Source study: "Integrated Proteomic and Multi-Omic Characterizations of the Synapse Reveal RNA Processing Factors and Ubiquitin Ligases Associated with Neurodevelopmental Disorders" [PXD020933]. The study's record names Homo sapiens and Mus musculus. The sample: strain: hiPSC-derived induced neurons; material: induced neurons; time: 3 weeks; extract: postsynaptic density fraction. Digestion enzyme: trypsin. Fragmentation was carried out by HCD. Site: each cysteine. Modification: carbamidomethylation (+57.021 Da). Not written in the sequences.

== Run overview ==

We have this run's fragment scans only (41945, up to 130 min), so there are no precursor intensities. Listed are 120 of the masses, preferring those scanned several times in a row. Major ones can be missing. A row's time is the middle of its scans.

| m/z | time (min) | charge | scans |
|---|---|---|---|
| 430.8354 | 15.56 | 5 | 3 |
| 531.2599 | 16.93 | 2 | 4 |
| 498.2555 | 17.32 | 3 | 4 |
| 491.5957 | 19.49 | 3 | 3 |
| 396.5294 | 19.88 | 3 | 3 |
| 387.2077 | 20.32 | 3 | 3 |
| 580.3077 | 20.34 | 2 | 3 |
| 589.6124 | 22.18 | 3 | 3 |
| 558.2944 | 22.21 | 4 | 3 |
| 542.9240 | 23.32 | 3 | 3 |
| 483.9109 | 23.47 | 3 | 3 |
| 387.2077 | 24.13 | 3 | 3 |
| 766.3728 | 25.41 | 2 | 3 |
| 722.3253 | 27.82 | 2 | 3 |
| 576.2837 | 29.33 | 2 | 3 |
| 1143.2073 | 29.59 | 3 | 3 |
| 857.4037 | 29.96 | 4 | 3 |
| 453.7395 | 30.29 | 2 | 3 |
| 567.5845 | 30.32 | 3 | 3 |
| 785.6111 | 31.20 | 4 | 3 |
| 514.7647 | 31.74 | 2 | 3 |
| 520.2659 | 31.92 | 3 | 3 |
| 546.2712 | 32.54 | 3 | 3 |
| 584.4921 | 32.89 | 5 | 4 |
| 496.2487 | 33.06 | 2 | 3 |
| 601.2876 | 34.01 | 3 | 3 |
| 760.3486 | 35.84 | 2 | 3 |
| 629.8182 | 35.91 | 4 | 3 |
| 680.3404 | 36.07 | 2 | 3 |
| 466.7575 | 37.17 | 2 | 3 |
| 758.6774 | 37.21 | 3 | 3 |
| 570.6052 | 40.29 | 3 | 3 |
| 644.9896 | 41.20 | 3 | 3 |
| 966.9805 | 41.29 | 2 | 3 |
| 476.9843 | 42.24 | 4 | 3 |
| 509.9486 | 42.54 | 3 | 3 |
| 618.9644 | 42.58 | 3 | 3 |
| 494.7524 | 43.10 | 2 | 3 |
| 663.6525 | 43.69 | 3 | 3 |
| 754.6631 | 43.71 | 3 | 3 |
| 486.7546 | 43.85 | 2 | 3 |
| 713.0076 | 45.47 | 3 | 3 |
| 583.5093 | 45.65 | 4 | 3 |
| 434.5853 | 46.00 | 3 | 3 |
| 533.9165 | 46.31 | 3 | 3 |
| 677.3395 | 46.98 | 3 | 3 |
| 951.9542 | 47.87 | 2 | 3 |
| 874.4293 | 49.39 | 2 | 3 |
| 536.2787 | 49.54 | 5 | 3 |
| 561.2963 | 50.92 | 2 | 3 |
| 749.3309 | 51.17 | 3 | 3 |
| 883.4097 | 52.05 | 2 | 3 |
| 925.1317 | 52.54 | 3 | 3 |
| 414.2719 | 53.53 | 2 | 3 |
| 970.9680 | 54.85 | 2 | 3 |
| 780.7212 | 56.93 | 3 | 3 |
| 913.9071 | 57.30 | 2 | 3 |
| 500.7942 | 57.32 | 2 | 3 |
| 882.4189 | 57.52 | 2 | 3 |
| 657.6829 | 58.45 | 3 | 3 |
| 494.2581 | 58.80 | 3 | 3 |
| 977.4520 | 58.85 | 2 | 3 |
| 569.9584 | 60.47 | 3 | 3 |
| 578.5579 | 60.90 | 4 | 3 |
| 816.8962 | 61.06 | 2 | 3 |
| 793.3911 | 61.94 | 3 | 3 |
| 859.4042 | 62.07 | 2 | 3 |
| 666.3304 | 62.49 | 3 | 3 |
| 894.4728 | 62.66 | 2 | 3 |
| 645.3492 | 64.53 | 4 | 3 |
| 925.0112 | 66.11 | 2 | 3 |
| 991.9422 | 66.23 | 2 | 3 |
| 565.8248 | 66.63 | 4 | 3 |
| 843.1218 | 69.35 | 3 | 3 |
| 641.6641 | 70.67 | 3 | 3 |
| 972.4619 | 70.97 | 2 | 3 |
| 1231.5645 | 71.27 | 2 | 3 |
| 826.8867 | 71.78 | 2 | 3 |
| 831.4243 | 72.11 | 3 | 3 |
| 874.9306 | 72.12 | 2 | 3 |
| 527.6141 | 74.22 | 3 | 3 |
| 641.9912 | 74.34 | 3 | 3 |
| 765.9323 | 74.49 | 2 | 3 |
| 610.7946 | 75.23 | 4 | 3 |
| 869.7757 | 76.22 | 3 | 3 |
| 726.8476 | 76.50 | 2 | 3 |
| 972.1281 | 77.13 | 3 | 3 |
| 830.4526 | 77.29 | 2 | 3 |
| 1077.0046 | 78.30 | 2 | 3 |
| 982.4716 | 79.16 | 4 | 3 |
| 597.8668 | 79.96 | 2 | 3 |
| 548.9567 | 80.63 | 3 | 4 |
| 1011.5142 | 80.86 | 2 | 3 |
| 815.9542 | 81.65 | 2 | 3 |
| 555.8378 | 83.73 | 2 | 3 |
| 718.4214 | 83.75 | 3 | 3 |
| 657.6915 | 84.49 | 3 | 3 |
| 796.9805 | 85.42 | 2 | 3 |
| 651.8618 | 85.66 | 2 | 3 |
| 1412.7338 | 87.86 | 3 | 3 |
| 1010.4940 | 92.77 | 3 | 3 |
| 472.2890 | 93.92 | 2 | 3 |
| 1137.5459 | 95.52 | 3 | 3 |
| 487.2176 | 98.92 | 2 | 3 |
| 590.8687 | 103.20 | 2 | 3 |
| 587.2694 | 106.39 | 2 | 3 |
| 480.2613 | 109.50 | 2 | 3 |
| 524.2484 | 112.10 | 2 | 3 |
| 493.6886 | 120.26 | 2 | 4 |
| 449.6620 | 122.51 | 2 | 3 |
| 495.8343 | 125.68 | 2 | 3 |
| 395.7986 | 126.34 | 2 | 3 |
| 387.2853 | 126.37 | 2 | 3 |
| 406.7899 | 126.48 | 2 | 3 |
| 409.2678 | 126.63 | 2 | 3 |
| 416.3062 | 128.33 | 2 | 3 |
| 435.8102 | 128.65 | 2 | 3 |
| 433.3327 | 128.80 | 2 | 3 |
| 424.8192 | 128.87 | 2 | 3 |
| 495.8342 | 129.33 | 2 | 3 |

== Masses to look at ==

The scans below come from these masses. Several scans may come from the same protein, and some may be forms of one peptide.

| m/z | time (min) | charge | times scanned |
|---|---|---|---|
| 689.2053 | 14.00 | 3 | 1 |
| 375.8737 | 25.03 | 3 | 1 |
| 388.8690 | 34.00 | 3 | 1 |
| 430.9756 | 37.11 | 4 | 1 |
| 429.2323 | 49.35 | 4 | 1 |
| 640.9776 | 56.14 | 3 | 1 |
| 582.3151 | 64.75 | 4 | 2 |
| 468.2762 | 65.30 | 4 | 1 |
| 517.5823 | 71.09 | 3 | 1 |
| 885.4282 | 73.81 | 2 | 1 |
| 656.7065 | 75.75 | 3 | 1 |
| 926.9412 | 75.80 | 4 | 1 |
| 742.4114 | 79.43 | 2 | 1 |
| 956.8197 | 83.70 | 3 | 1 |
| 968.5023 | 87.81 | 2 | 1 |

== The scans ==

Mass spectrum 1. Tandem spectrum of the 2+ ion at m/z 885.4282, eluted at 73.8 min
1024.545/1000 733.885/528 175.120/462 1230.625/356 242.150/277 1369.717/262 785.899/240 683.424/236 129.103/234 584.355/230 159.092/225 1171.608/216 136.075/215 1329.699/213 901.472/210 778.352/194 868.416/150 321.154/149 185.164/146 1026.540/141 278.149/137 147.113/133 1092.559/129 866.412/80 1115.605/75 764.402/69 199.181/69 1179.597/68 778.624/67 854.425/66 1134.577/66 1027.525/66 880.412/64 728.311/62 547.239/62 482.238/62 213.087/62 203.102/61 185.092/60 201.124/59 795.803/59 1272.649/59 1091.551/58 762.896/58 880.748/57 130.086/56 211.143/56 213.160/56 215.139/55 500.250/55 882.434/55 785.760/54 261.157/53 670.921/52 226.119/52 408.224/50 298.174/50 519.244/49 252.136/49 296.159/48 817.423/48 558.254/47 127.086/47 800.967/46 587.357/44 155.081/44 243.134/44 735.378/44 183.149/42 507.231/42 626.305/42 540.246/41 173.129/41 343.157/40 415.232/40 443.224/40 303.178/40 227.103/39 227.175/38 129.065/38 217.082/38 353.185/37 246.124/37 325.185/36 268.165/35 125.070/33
Possible peptides:
#1 DMGPPTFPEDVPALQR [secure]
Peak assignments: 175.120 is y1, 252.136 is int(GPP), 268.165 is int(VPA), 278.149 is int(PPT-H2O), 296.159 is int(PPT), 303.178 is y2, 353.185 is int(GPPT), 584.355 is y5, 683.424 is y6, 728.311 is b7-H2O, 733.885 is y13²⁺, 1024.545 is y9, 1171.608 is y10, 1272.649 is y11, 1369.717 is y12

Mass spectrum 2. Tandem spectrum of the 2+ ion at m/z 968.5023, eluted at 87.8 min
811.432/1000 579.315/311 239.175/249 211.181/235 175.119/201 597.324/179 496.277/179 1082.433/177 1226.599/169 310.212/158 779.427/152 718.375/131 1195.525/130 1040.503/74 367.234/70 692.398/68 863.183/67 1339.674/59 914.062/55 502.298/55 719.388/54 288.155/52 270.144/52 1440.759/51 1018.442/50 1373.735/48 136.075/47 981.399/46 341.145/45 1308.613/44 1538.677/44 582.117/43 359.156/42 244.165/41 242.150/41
Possible peptides:
#1 (+26)-VLAGETLSVNDPPDVLDR [probable]
Peak assignments: 175.119 is y1, 211.181 is a2, 239.175 is b2, 242.150 is int(LAG), 310.212 is b3, 359.156 is int(AGET), 367.234 is b4, 496.277 is b5, 502.298 is y4, 579.315 is b6-H2O, 597.324 is b6, 692.398 is b7-H2O, 779.427 is b8-H2O, 811.432 is y7, 1040.503 is y9, 1226.599 is y11, 1339.674 is y12

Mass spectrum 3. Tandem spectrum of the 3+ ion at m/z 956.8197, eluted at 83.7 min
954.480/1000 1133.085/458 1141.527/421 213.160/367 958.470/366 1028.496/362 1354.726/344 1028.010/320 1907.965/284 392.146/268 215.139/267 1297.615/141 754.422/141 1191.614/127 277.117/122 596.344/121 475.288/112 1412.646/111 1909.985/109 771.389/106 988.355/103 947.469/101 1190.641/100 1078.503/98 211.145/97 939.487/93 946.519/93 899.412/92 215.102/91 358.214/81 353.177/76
Possible peptides:
#1 VLFEDPLFPATDDSLYYKGTPGPAVR [uncertain]
Peak assignments: 211.145 is int(PL), 213.160 is b2, 277.117 is int(FE), 358.214 is int(PLF), 392.146 is int(FED), 754.422 is y8, 954.480 is y18²⁺, 1028.010 is y19²⁺, 1133.085 is y21²⁺, 1190.641 is y11-H2O, 1191.614 is y11-NH3, 1907.965 is y18

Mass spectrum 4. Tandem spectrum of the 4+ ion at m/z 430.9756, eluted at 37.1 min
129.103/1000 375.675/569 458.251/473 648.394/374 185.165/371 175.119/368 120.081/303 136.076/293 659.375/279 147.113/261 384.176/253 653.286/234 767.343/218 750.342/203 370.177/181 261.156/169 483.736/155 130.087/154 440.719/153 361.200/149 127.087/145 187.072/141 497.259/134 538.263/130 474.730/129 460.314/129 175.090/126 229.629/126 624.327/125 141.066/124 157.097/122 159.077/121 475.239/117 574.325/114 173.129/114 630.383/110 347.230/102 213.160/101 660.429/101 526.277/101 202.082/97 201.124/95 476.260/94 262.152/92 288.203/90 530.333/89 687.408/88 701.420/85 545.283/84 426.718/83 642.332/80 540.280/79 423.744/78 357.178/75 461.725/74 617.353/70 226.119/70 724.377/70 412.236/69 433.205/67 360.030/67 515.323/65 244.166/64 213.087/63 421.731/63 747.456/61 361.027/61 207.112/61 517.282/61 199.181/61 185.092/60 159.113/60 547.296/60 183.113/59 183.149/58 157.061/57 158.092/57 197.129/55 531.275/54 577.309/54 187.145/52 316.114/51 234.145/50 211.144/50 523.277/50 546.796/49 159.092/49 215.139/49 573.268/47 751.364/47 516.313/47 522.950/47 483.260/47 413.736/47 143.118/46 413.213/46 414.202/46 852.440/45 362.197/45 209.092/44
Possible peptides:
#1 GEELKGHNTLPSPWR [secure]
Peak assignments: 158.092 is y1-NH3, 159.077 is a2, 159.092 is imm W, 175.119 is y1, 187.072 is b2, 229.629 is y3²⁺, 316.114 is b3, 361.200 is y2, 426.718 is parent-NH3⁴⁺, 458.251 is y3, 474.730 is b9-H2O²⁺, 483.736 is b9²⁺, 531.275 is b10-H2O²⁺, 540.280 is b10²⁺, 545.283 is y4, 624.327 is y5-H2O, 642.332 is y5

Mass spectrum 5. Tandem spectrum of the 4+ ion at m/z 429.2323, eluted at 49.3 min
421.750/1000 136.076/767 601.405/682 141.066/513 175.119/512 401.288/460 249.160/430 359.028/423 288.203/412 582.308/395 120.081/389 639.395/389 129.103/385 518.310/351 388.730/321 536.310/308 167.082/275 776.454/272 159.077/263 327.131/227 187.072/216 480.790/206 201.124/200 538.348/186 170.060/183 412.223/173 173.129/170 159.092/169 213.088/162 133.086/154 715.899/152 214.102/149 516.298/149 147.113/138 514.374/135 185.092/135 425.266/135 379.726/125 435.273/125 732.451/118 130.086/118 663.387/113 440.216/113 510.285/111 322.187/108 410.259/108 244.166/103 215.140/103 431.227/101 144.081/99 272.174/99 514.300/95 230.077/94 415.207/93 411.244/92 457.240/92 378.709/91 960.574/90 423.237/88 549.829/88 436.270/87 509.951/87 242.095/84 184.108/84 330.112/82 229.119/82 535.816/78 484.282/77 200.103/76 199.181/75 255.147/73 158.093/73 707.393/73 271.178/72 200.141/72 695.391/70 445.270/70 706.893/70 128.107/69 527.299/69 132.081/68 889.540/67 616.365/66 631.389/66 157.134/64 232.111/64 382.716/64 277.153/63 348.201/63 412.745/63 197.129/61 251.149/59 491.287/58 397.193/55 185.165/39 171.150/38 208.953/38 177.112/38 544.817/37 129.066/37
Possible peptides:
#1 ADPDNLQALHTLHLR [secure]
Peak assignments: 158.093 is y1-NH3, 159.077 is a2, 175.119 is y1, 187.072 is b2, 271.178 is y2-NH3, 288.203 is y2, 322.187 is int(ALH), 327.131 is int(PDN), 379.726 is y6-H2O²⁺, 382.716 is y13⁴⁺, 388.730 is y6²⁺, 423.237 is int(ALHT), 425.266 is y3, 436.270 is y7-H2O²⁺, 440.216 is int(PDNL), 445.270 is y7²⁺, 480.790 is y8²⁺, 509.951 is y13³⁺, 510.285 is y13³⁺ M+1, 535.816 is y9-H2O²⁺, 536.310 is y9-NH3²⁺, 538.348 is y4, 544.817 is y9²⁺, 639.395 is y5, 706.893 is y12-H2O²⁺, 707.393 is y12-H2O²⁺ M+1, 715.899 is y12²⁺, 776.454 is y6, 889.540 is y7, 960.574 is y8

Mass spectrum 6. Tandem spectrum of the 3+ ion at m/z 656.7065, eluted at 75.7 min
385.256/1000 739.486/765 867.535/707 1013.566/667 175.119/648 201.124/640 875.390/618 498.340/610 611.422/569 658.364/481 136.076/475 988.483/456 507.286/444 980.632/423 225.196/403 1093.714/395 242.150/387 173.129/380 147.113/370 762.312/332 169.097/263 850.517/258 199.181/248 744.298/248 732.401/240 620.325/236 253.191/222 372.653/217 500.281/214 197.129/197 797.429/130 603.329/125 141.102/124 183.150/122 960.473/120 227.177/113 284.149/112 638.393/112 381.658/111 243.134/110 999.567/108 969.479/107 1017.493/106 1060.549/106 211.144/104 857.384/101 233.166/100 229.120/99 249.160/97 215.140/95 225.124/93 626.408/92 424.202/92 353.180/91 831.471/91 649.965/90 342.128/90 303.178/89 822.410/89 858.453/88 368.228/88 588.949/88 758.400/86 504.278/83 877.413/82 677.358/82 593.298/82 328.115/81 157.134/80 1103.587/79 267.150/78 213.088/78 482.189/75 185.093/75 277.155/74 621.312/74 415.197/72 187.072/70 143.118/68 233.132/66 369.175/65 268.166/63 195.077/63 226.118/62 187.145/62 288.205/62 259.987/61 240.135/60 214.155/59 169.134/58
Possible peptides:
#1 CKEENTIILQQLLPLR [secure]
Peak assignments: 175.119 is y1, 183.150 is int(LP-CO), 187.145 is int(TI-CO), 197.129 is int(TI-H2O), 199.181 is int(II-CO), 211.144 is int(LP), 214.155 is int(LQ-CO), 215.140 is int(TI), 227.177 is int(II), 242.150 is int(LQ), 288.205 is y2, 368.228 is y3-NH3, 372.653 is b6-H2O²⁺, 381.658 is b6²⁺, 385.256 is y3, 498.340 is y4, 611.422 is y5, 739.486 is y6, 744.298 is b6-H2O, 762.312 is b6, 831.471 is y14-H2O²⁺, 850.517 is y7-NH3, 857.384 is b7-H2O, 867.535 is y7, 875.390 is b7, 980.632 is y8, 988.483 is b8, 1093.714 is y9

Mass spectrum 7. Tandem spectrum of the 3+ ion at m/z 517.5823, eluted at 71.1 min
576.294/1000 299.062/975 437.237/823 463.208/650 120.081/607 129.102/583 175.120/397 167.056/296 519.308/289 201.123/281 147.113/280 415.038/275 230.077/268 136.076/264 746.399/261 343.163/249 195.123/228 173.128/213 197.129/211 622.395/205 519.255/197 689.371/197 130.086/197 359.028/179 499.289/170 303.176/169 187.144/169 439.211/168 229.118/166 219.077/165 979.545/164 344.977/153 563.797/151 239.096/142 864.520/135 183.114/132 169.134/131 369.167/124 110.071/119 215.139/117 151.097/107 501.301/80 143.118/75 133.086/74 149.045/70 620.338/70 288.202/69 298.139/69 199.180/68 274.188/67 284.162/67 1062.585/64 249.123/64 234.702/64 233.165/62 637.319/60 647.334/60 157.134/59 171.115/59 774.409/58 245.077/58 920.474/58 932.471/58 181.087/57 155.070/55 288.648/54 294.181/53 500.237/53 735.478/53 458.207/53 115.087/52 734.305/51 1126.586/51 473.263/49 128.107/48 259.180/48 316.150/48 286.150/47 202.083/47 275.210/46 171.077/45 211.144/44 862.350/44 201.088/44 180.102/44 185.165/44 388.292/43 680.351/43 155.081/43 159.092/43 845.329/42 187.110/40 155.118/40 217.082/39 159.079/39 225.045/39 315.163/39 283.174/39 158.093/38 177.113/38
Possible peptides:
#1 NDIFEDAGILCQR [secure]
Peak assignments: 120.081 is imm F, 158.093 is y1-NH3, 175.120 is y1, 202.083 is a2, 230.077 is b2, 286.150 is y2-NH3, 288.648 is y4²⁺, 303.176 is y2, 315.163 is a3, 343.163 is b3, 463.208 is y3, 576.294 is y4, 689.371 is y5, 734.305 is b6, 746.399 is y6, 845.329 is b8-NH3, 862.350 is b8, 932.471 is y8

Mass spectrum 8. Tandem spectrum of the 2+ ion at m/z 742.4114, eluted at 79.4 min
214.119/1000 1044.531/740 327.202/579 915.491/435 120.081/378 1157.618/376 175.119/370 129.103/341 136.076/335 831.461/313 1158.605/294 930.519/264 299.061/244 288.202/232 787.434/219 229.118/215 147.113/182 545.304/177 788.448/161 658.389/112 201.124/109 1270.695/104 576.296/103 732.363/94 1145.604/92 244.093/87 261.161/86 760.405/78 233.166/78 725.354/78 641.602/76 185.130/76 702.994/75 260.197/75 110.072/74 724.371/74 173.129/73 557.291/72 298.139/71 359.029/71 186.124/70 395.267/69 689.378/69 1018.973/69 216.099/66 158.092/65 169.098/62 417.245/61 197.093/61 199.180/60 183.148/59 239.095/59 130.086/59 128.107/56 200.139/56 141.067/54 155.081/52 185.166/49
Possible peptides:
#1 VNLLEQELQELR [secure]
Peak assignments: 158.092 is y1-NH3, 175.119 is y1, 186.124 is a2, 197.093 is b2-NH3, 214.119 is b2, 288.202 is y2, 327.202 is b3, 417.245 is y3, 545.304 is y4, 658.389 is y5, 787.434 is y6, 915.491 is y7, 1044.531 is y8, 1157.618 is y9, 1270.695 is y10

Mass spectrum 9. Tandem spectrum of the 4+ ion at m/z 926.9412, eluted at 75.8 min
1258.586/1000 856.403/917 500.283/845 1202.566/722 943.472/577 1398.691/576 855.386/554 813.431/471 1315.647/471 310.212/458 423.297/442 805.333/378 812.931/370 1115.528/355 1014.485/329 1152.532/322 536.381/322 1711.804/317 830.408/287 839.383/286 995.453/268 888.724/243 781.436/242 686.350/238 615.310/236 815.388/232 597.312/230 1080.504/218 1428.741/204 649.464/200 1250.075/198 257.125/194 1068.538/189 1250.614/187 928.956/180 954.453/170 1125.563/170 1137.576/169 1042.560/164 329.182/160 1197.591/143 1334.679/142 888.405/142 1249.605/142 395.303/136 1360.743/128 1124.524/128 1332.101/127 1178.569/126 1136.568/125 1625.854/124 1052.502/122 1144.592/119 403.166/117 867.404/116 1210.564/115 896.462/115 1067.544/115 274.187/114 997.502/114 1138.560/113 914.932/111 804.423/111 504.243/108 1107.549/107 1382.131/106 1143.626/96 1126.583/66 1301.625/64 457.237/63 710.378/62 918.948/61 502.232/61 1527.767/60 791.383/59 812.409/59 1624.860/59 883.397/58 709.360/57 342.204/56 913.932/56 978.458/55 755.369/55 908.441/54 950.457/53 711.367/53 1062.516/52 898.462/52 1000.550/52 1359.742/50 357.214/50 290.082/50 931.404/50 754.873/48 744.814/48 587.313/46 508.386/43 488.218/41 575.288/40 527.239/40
Possible peptides:
#1 VLECLASGIVM(ox)PDGSGIYDPCEKEATDAIGHLDR [secure]
Peak assignments: 329.182 is int(KEA), 342.204 is b3, 357.214 is int(SGIV), 403.166 is int(LEC), 502.232 is b4, 597.312 is y5, 615.310 is b5, 686.350 is b6, 755.369 is b7-H2O, 781.436 is y7, 812.409 is b8-H2O, 830.408 is b8, 839.383 is y23³⁺, 856.403 is y15²⁺, 888.405 is y24³⁺, 896.462 is y8, 913.932 is y16²⁺, 995.453 is y17²⁺, 997.502 is y9, 1042.560 is b10, 1068.538 is y10, 1080.504 is y19²⁺, 1115.528 is y20-NH3²⁺, 1152.532 is y21²⁺, 1197.591 is y11, 1202.566 is y33³⁺, 1250.075 is y23-NH3²⁺, 1258.586 is y23²⁺, 1332.101 is y24²⁺, 1711.804 is y15

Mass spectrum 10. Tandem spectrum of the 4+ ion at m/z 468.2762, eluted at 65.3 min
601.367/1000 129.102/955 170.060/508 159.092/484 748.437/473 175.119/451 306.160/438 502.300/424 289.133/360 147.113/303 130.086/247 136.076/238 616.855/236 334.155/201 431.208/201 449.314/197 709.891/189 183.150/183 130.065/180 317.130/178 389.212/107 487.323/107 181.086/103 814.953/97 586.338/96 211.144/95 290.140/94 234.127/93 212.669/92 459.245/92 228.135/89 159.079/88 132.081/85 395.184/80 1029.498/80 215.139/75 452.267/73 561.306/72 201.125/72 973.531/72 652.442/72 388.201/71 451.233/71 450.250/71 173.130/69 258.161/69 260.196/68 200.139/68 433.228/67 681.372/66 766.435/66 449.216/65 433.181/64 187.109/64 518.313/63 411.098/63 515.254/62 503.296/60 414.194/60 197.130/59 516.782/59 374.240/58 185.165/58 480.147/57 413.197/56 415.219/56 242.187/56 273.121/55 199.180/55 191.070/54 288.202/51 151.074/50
Possible peptides:
#1 LKPLGEAEREFILNLK [probable]
Peak assignments: 129.102 is y1-H2O, 130.086 is y1-NH3, 147.113 is y1, 242.187 is b2, 260.196 is y2, 374.240 is y3, 487.323 is y4, 586.338 is y15³⁺, 616.855 is y10²⁺, 681.372 is y11²⁺, 709.891 is y12²⁺, 766.435 is y13²⁺, 814.953 is y14²⁺
Likely also present: WFVLVDR (2+, m/z 467.76): 175.119 is y1, 334.155 is b2, 389.212 is y3, 502.300 is y4, 601.367 is y5, 748.437 is y6

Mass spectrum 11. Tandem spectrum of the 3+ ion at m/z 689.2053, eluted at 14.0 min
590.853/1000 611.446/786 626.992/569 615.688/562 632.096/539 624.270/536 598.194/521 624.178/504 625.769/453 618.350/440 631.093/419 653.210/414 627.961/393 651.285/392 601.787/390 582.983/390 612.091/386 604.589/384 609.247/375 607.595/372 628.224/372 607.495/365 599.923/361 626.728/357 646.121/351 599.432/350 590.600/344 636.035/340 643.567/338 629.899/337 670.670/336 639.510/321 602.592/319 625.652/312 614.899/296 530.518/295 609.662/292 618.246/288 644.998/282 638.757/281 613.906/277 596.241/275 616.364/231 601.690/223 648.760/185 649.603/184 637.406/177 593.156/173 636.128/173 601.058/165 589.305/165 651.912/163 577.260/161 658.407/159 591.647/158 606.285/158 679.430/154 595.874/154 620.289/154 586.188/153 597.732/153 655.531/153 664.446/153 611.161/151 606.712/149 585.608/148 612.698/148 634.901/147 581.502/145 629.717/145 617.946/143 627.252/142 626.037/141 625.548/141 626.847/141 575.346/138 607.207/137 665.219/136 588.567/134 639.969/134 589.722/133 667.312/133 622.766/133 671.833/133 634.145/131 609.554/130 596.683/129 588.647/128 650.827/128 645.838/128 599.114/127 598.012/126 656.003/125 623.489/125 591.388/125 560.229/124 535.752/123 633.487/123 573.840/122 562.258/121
Possible peptides: no peptide assigned

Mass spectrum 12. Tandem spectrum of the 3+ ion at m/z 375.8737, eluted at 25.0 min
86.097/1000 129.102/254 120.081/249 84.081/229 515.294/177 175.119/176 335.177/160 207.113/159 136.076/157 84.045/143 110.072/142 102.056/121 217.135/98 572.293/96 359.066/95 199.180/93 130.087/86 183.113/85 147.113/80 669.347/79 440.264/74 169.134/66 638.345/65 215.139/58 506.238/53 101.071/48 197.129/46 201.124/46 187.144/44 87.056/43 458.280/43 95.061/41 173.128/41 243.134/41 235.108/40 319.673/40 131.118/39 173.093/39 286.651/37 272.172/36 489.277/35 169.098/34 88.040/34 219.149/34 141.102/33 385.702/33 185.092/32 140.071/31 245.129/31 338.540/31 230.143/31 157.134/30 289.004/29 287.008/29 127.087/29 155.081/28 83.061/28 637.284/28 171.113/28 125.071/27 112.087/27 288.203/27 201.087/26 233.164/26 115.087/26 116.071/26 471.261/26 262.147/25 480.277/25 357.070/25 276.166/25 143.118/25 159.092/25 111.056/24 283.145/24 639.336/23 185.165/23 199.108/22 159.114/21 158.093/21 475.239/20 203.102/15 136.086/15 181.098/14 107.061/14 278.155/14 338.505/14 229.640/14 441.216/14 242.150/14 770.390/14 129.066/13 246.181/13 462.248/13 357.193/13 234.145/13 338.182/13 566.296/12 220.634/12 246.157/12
Possible peptides:
#1 IIETPPHRY [probable]
Peak assignments: 84.045 is imm E-H2O, 86.097 is imm L/I, 102.056 is imm E, 110.072 is imm H, 112.087 is imm R-NH3, 136.076 is imm Y, 199.180 is a2, 286.651 is y4²⁺, 335.177 is y5²⁺, 338.182 is y2, 385.702 is y6²⁺, 441.216 is y7-H2O²⁺, 475.239 is y3, 572.293 is y4, 669.347 is y5, 770.390 is y6

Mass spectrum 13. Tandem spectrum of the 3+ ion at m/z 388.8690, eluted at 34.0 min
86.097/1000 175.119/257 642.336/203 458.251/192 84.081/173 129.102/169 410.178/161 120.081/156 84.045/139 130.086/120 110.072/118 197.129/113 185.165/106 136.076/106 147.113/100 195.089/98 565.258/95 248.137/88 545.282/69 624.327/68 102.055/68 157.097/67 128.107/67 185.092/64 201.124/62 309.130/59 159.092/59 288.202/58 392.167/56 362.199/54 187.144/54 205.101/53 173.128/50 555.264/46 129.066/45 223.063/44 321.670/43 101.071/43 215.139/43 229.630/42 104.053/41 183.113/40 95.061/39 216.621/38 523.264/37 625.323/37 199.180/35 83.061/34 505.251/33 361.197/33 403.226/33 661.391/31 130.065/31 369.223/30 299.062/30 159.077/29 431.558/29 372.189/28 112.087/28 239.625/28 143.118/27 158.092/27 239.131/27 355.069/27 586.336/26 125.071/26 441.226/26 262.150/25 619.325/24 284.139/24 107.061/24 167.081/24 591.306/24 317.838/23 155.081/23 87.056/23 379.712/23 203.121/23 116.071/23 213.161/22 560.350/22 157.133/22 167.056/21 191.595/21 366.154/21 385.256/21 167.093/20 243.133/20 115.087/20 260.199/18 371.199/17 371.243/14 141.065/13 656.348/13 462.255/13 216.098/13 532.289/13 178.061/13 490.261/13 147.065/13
Compared with scan 4, the neutral mass is about 556.29 Da lighter. Shared peaks include scan 4's y1, y2, y3, y3²⁺, y4 and y5.
Possible peptides:
#1 GHNTLPSPWR [secure]
Peak assignments: 86.097 is imm L/I, 87.056 is imm N, 110.072 is imm H, 112.087 is imm R-NH3, 157.097 is int(PS-CO), 158.092 is y1-NH3, 159.092 is imm W, 167.081 is int(PS-H2O), 167.093 is a2, 175.119 is y1, 185.092 is int(PS), 187.144 is int(TL-CO), 195.089 is b2, 197.129 is int(TL-H2O), 215.139 is int(TL), 216.098 is int(NT), 229.630 is y3²⁺, 284.139 is int(PW), 309.130 is b3, 321.670 is y5²⁺, 361.197 is y2, 392.167 is b4-H2O, 410.178 is b4, 441.226 is y3-NH3, 458.251 is y3, 505.251 is b5-H2O, 523.264 is b5, 545.282 is y4, 624.327 is y5-H2O, 642.336 is y5

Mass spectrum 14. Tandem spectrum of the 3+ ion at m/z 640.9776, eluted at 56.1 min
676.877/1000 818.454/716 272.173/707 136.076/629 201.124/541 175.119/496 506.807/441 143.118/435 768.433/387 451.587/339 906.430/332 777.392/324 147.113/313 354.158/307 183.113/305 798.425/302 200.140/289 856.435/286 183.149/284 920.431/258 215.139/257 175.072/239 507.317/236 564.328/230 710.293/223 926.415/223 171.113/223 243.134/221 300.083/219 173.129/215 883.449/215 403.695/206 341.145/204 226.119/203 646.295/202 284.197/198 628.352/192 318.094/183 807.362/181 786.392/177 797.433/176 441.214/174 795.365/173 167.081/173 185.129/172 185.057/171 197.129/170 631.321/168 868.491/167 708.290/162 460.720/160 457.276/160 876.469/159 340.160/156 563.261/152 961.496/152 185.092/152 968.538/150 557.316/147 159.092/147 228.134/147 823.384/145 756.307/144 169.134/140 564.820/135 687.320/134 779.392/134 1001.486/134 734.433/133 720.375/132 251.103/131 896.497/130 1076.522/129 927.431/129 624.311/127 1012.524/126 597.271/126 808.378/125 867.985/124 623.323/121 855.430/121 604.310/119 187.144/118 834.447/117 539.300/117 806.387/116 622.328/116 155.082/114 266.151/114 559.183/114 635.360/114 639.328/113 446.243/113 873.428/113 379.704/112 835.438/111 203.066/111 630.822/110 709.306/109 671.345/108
Possible peptides:
#1 AFIHW(diox)VSQPLM(ox)CEVR [outside chance]
Peak assignments: 159.092 is imm W, 175.119 is y1, 460.720 is y7²⁺, 563.261 is y4, 646.295 is y5-CH4SO, 687.320 is b5, 710.293 is y5, 786.392 is b6, 795.365 is y12²⁺, 823.384 is y6, 856.435 is y7-CH4SO, 873.428 is b7, 920.431 is y7, 1001.486 is b8

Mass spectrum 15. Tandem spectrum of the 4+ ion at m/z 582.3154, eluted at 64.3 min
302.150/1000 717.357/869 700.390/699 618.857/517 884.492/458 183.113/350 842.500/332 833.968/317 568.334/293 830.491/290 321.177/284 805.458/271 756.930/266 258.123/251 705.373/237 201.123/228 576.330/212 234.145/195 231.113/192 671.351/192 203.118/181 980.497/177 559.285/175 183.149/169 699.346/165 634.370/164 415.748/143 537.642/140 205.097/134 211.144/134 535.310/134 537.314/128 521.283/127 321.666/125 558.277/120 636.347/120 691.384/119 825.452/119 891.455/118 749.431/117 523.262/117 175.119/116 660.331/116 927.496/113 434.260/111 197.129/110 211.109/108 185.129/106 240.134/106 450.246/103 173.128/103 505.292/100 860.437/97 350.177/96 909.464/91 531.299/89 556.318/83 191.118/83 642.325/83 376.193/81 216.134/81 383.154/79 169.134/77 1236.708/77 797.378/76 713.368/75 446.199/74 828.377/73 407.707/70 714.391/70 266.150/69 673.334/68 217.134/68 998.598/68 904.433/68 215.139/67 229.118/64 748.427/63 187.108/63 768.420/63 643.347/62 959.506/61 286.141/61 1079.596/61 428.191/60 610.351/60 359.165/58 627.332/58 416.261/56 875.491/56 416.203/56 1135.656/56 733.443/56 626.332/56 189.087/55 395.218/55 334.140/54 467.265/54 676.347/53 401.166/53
Possible peptides:
#1 SGAGKSATGNTILGRSAFFSQLR [probable]
Peak assignments: 175.119 is y1, 321.666 is b8-H2O²⁺, 350.177 is b9-H2O²⁺, 416.203 is b10²⁺, 416.261 is y3, 523.262 is b12²⁺, 559.285 is b7, 642.325 is b8-H2O, 660.331 is b8, 699.346 is b9-H2O, 717.357 is b9, 748.427 is y13²⁺, 805.458 is y14²⁺, 825.452 is y15-NH3²⁺, 833.968 is y15²⁺, 875.491 is y16-H2O²⁺, 884.492 is y16²⁺
Likely also present: EVDGLDVSKEGTEAWEAAMKR (4+, m/z 581.03): 229.118 is b2, 401.166 is b4, 505.292 is y4, 576.330 is y5, 705.373 is y6, 891.455 is y7

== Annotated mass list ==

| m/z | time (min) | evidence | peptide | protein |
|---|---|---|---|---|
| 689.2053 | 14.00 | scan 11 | unlabelled | - |
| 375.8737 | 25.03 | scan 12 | IIETPPHRY | CLSTN3 |
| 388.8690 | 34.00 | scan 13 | GHNTLPSPWR | QARS1 |
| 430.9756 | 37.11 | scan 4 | GEELKGHNTLPSPWR | QARS1 |
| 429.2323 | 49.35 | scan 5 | ADPDNLQALHTLHLR | CAPN5 |
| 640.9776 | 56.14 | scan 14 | AFIHW(diox)VSQPLM(ox)CEVR (only a guess) | QARS1, if the peptide is right |
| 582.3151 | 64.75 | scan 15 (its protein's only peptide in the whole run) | SGAGKSATGNTILGRSAFFSQLR | Gimap8 (rests on one peptide) |
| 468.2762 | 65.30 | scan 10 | LKPLGEAEREFILNLK | NLN |
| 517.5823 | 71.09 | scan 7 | NDIFEDAGILCQR | EXOC5 |
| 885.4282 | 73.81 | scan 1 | DMGPPTFPEDVPALQR | LZTS1 |
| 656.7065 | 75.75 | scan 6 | CKEENTIILQQLLPLR | NLN |
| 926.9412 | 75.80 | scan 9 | VLECLASGIVM(ox)PDGSGIYDPCEKEATDAIGHLDR | ILF3 |
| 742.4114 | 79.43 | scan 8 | VNLLEQELQELR | LZTS1 |
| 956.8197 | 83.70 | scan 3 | VLFEDPLFPATDDSLYYKGTPGPAVR (uncertain) | CAPN5, if the peptide is right |
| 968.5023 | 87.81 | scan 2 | (+26)-VLAGETLSVNDPPDVLDR | ILF3 |

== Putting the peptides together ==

- Scans 1 and 8: 2 peptides of Leucine zipper putative tumor suppressor 1 (LZTS1, Q9Y250). These scans cover residues 468-479 and 487-502 of its 596 residues.
- Scans 2 and 9: 2 peptides of Interleukin enhancer-binding factor 3 (ILF3, Q12906). These scans cover residues 183-200 and 275-308 of its 894 residues.
- Scans 4 and 13: 2 peptides of Glutamine--tRNA ligase (QARS1, P47897). These scans cover residues 362-376 of its 775 residues. Scan 14 may belong here too.
- Scans 6 and 10: 2 peptides of Neurolysin, mitochondrial (NLN, Q9BYT8). These scans cover residues 272-287 and 326-341 of its 704 residues.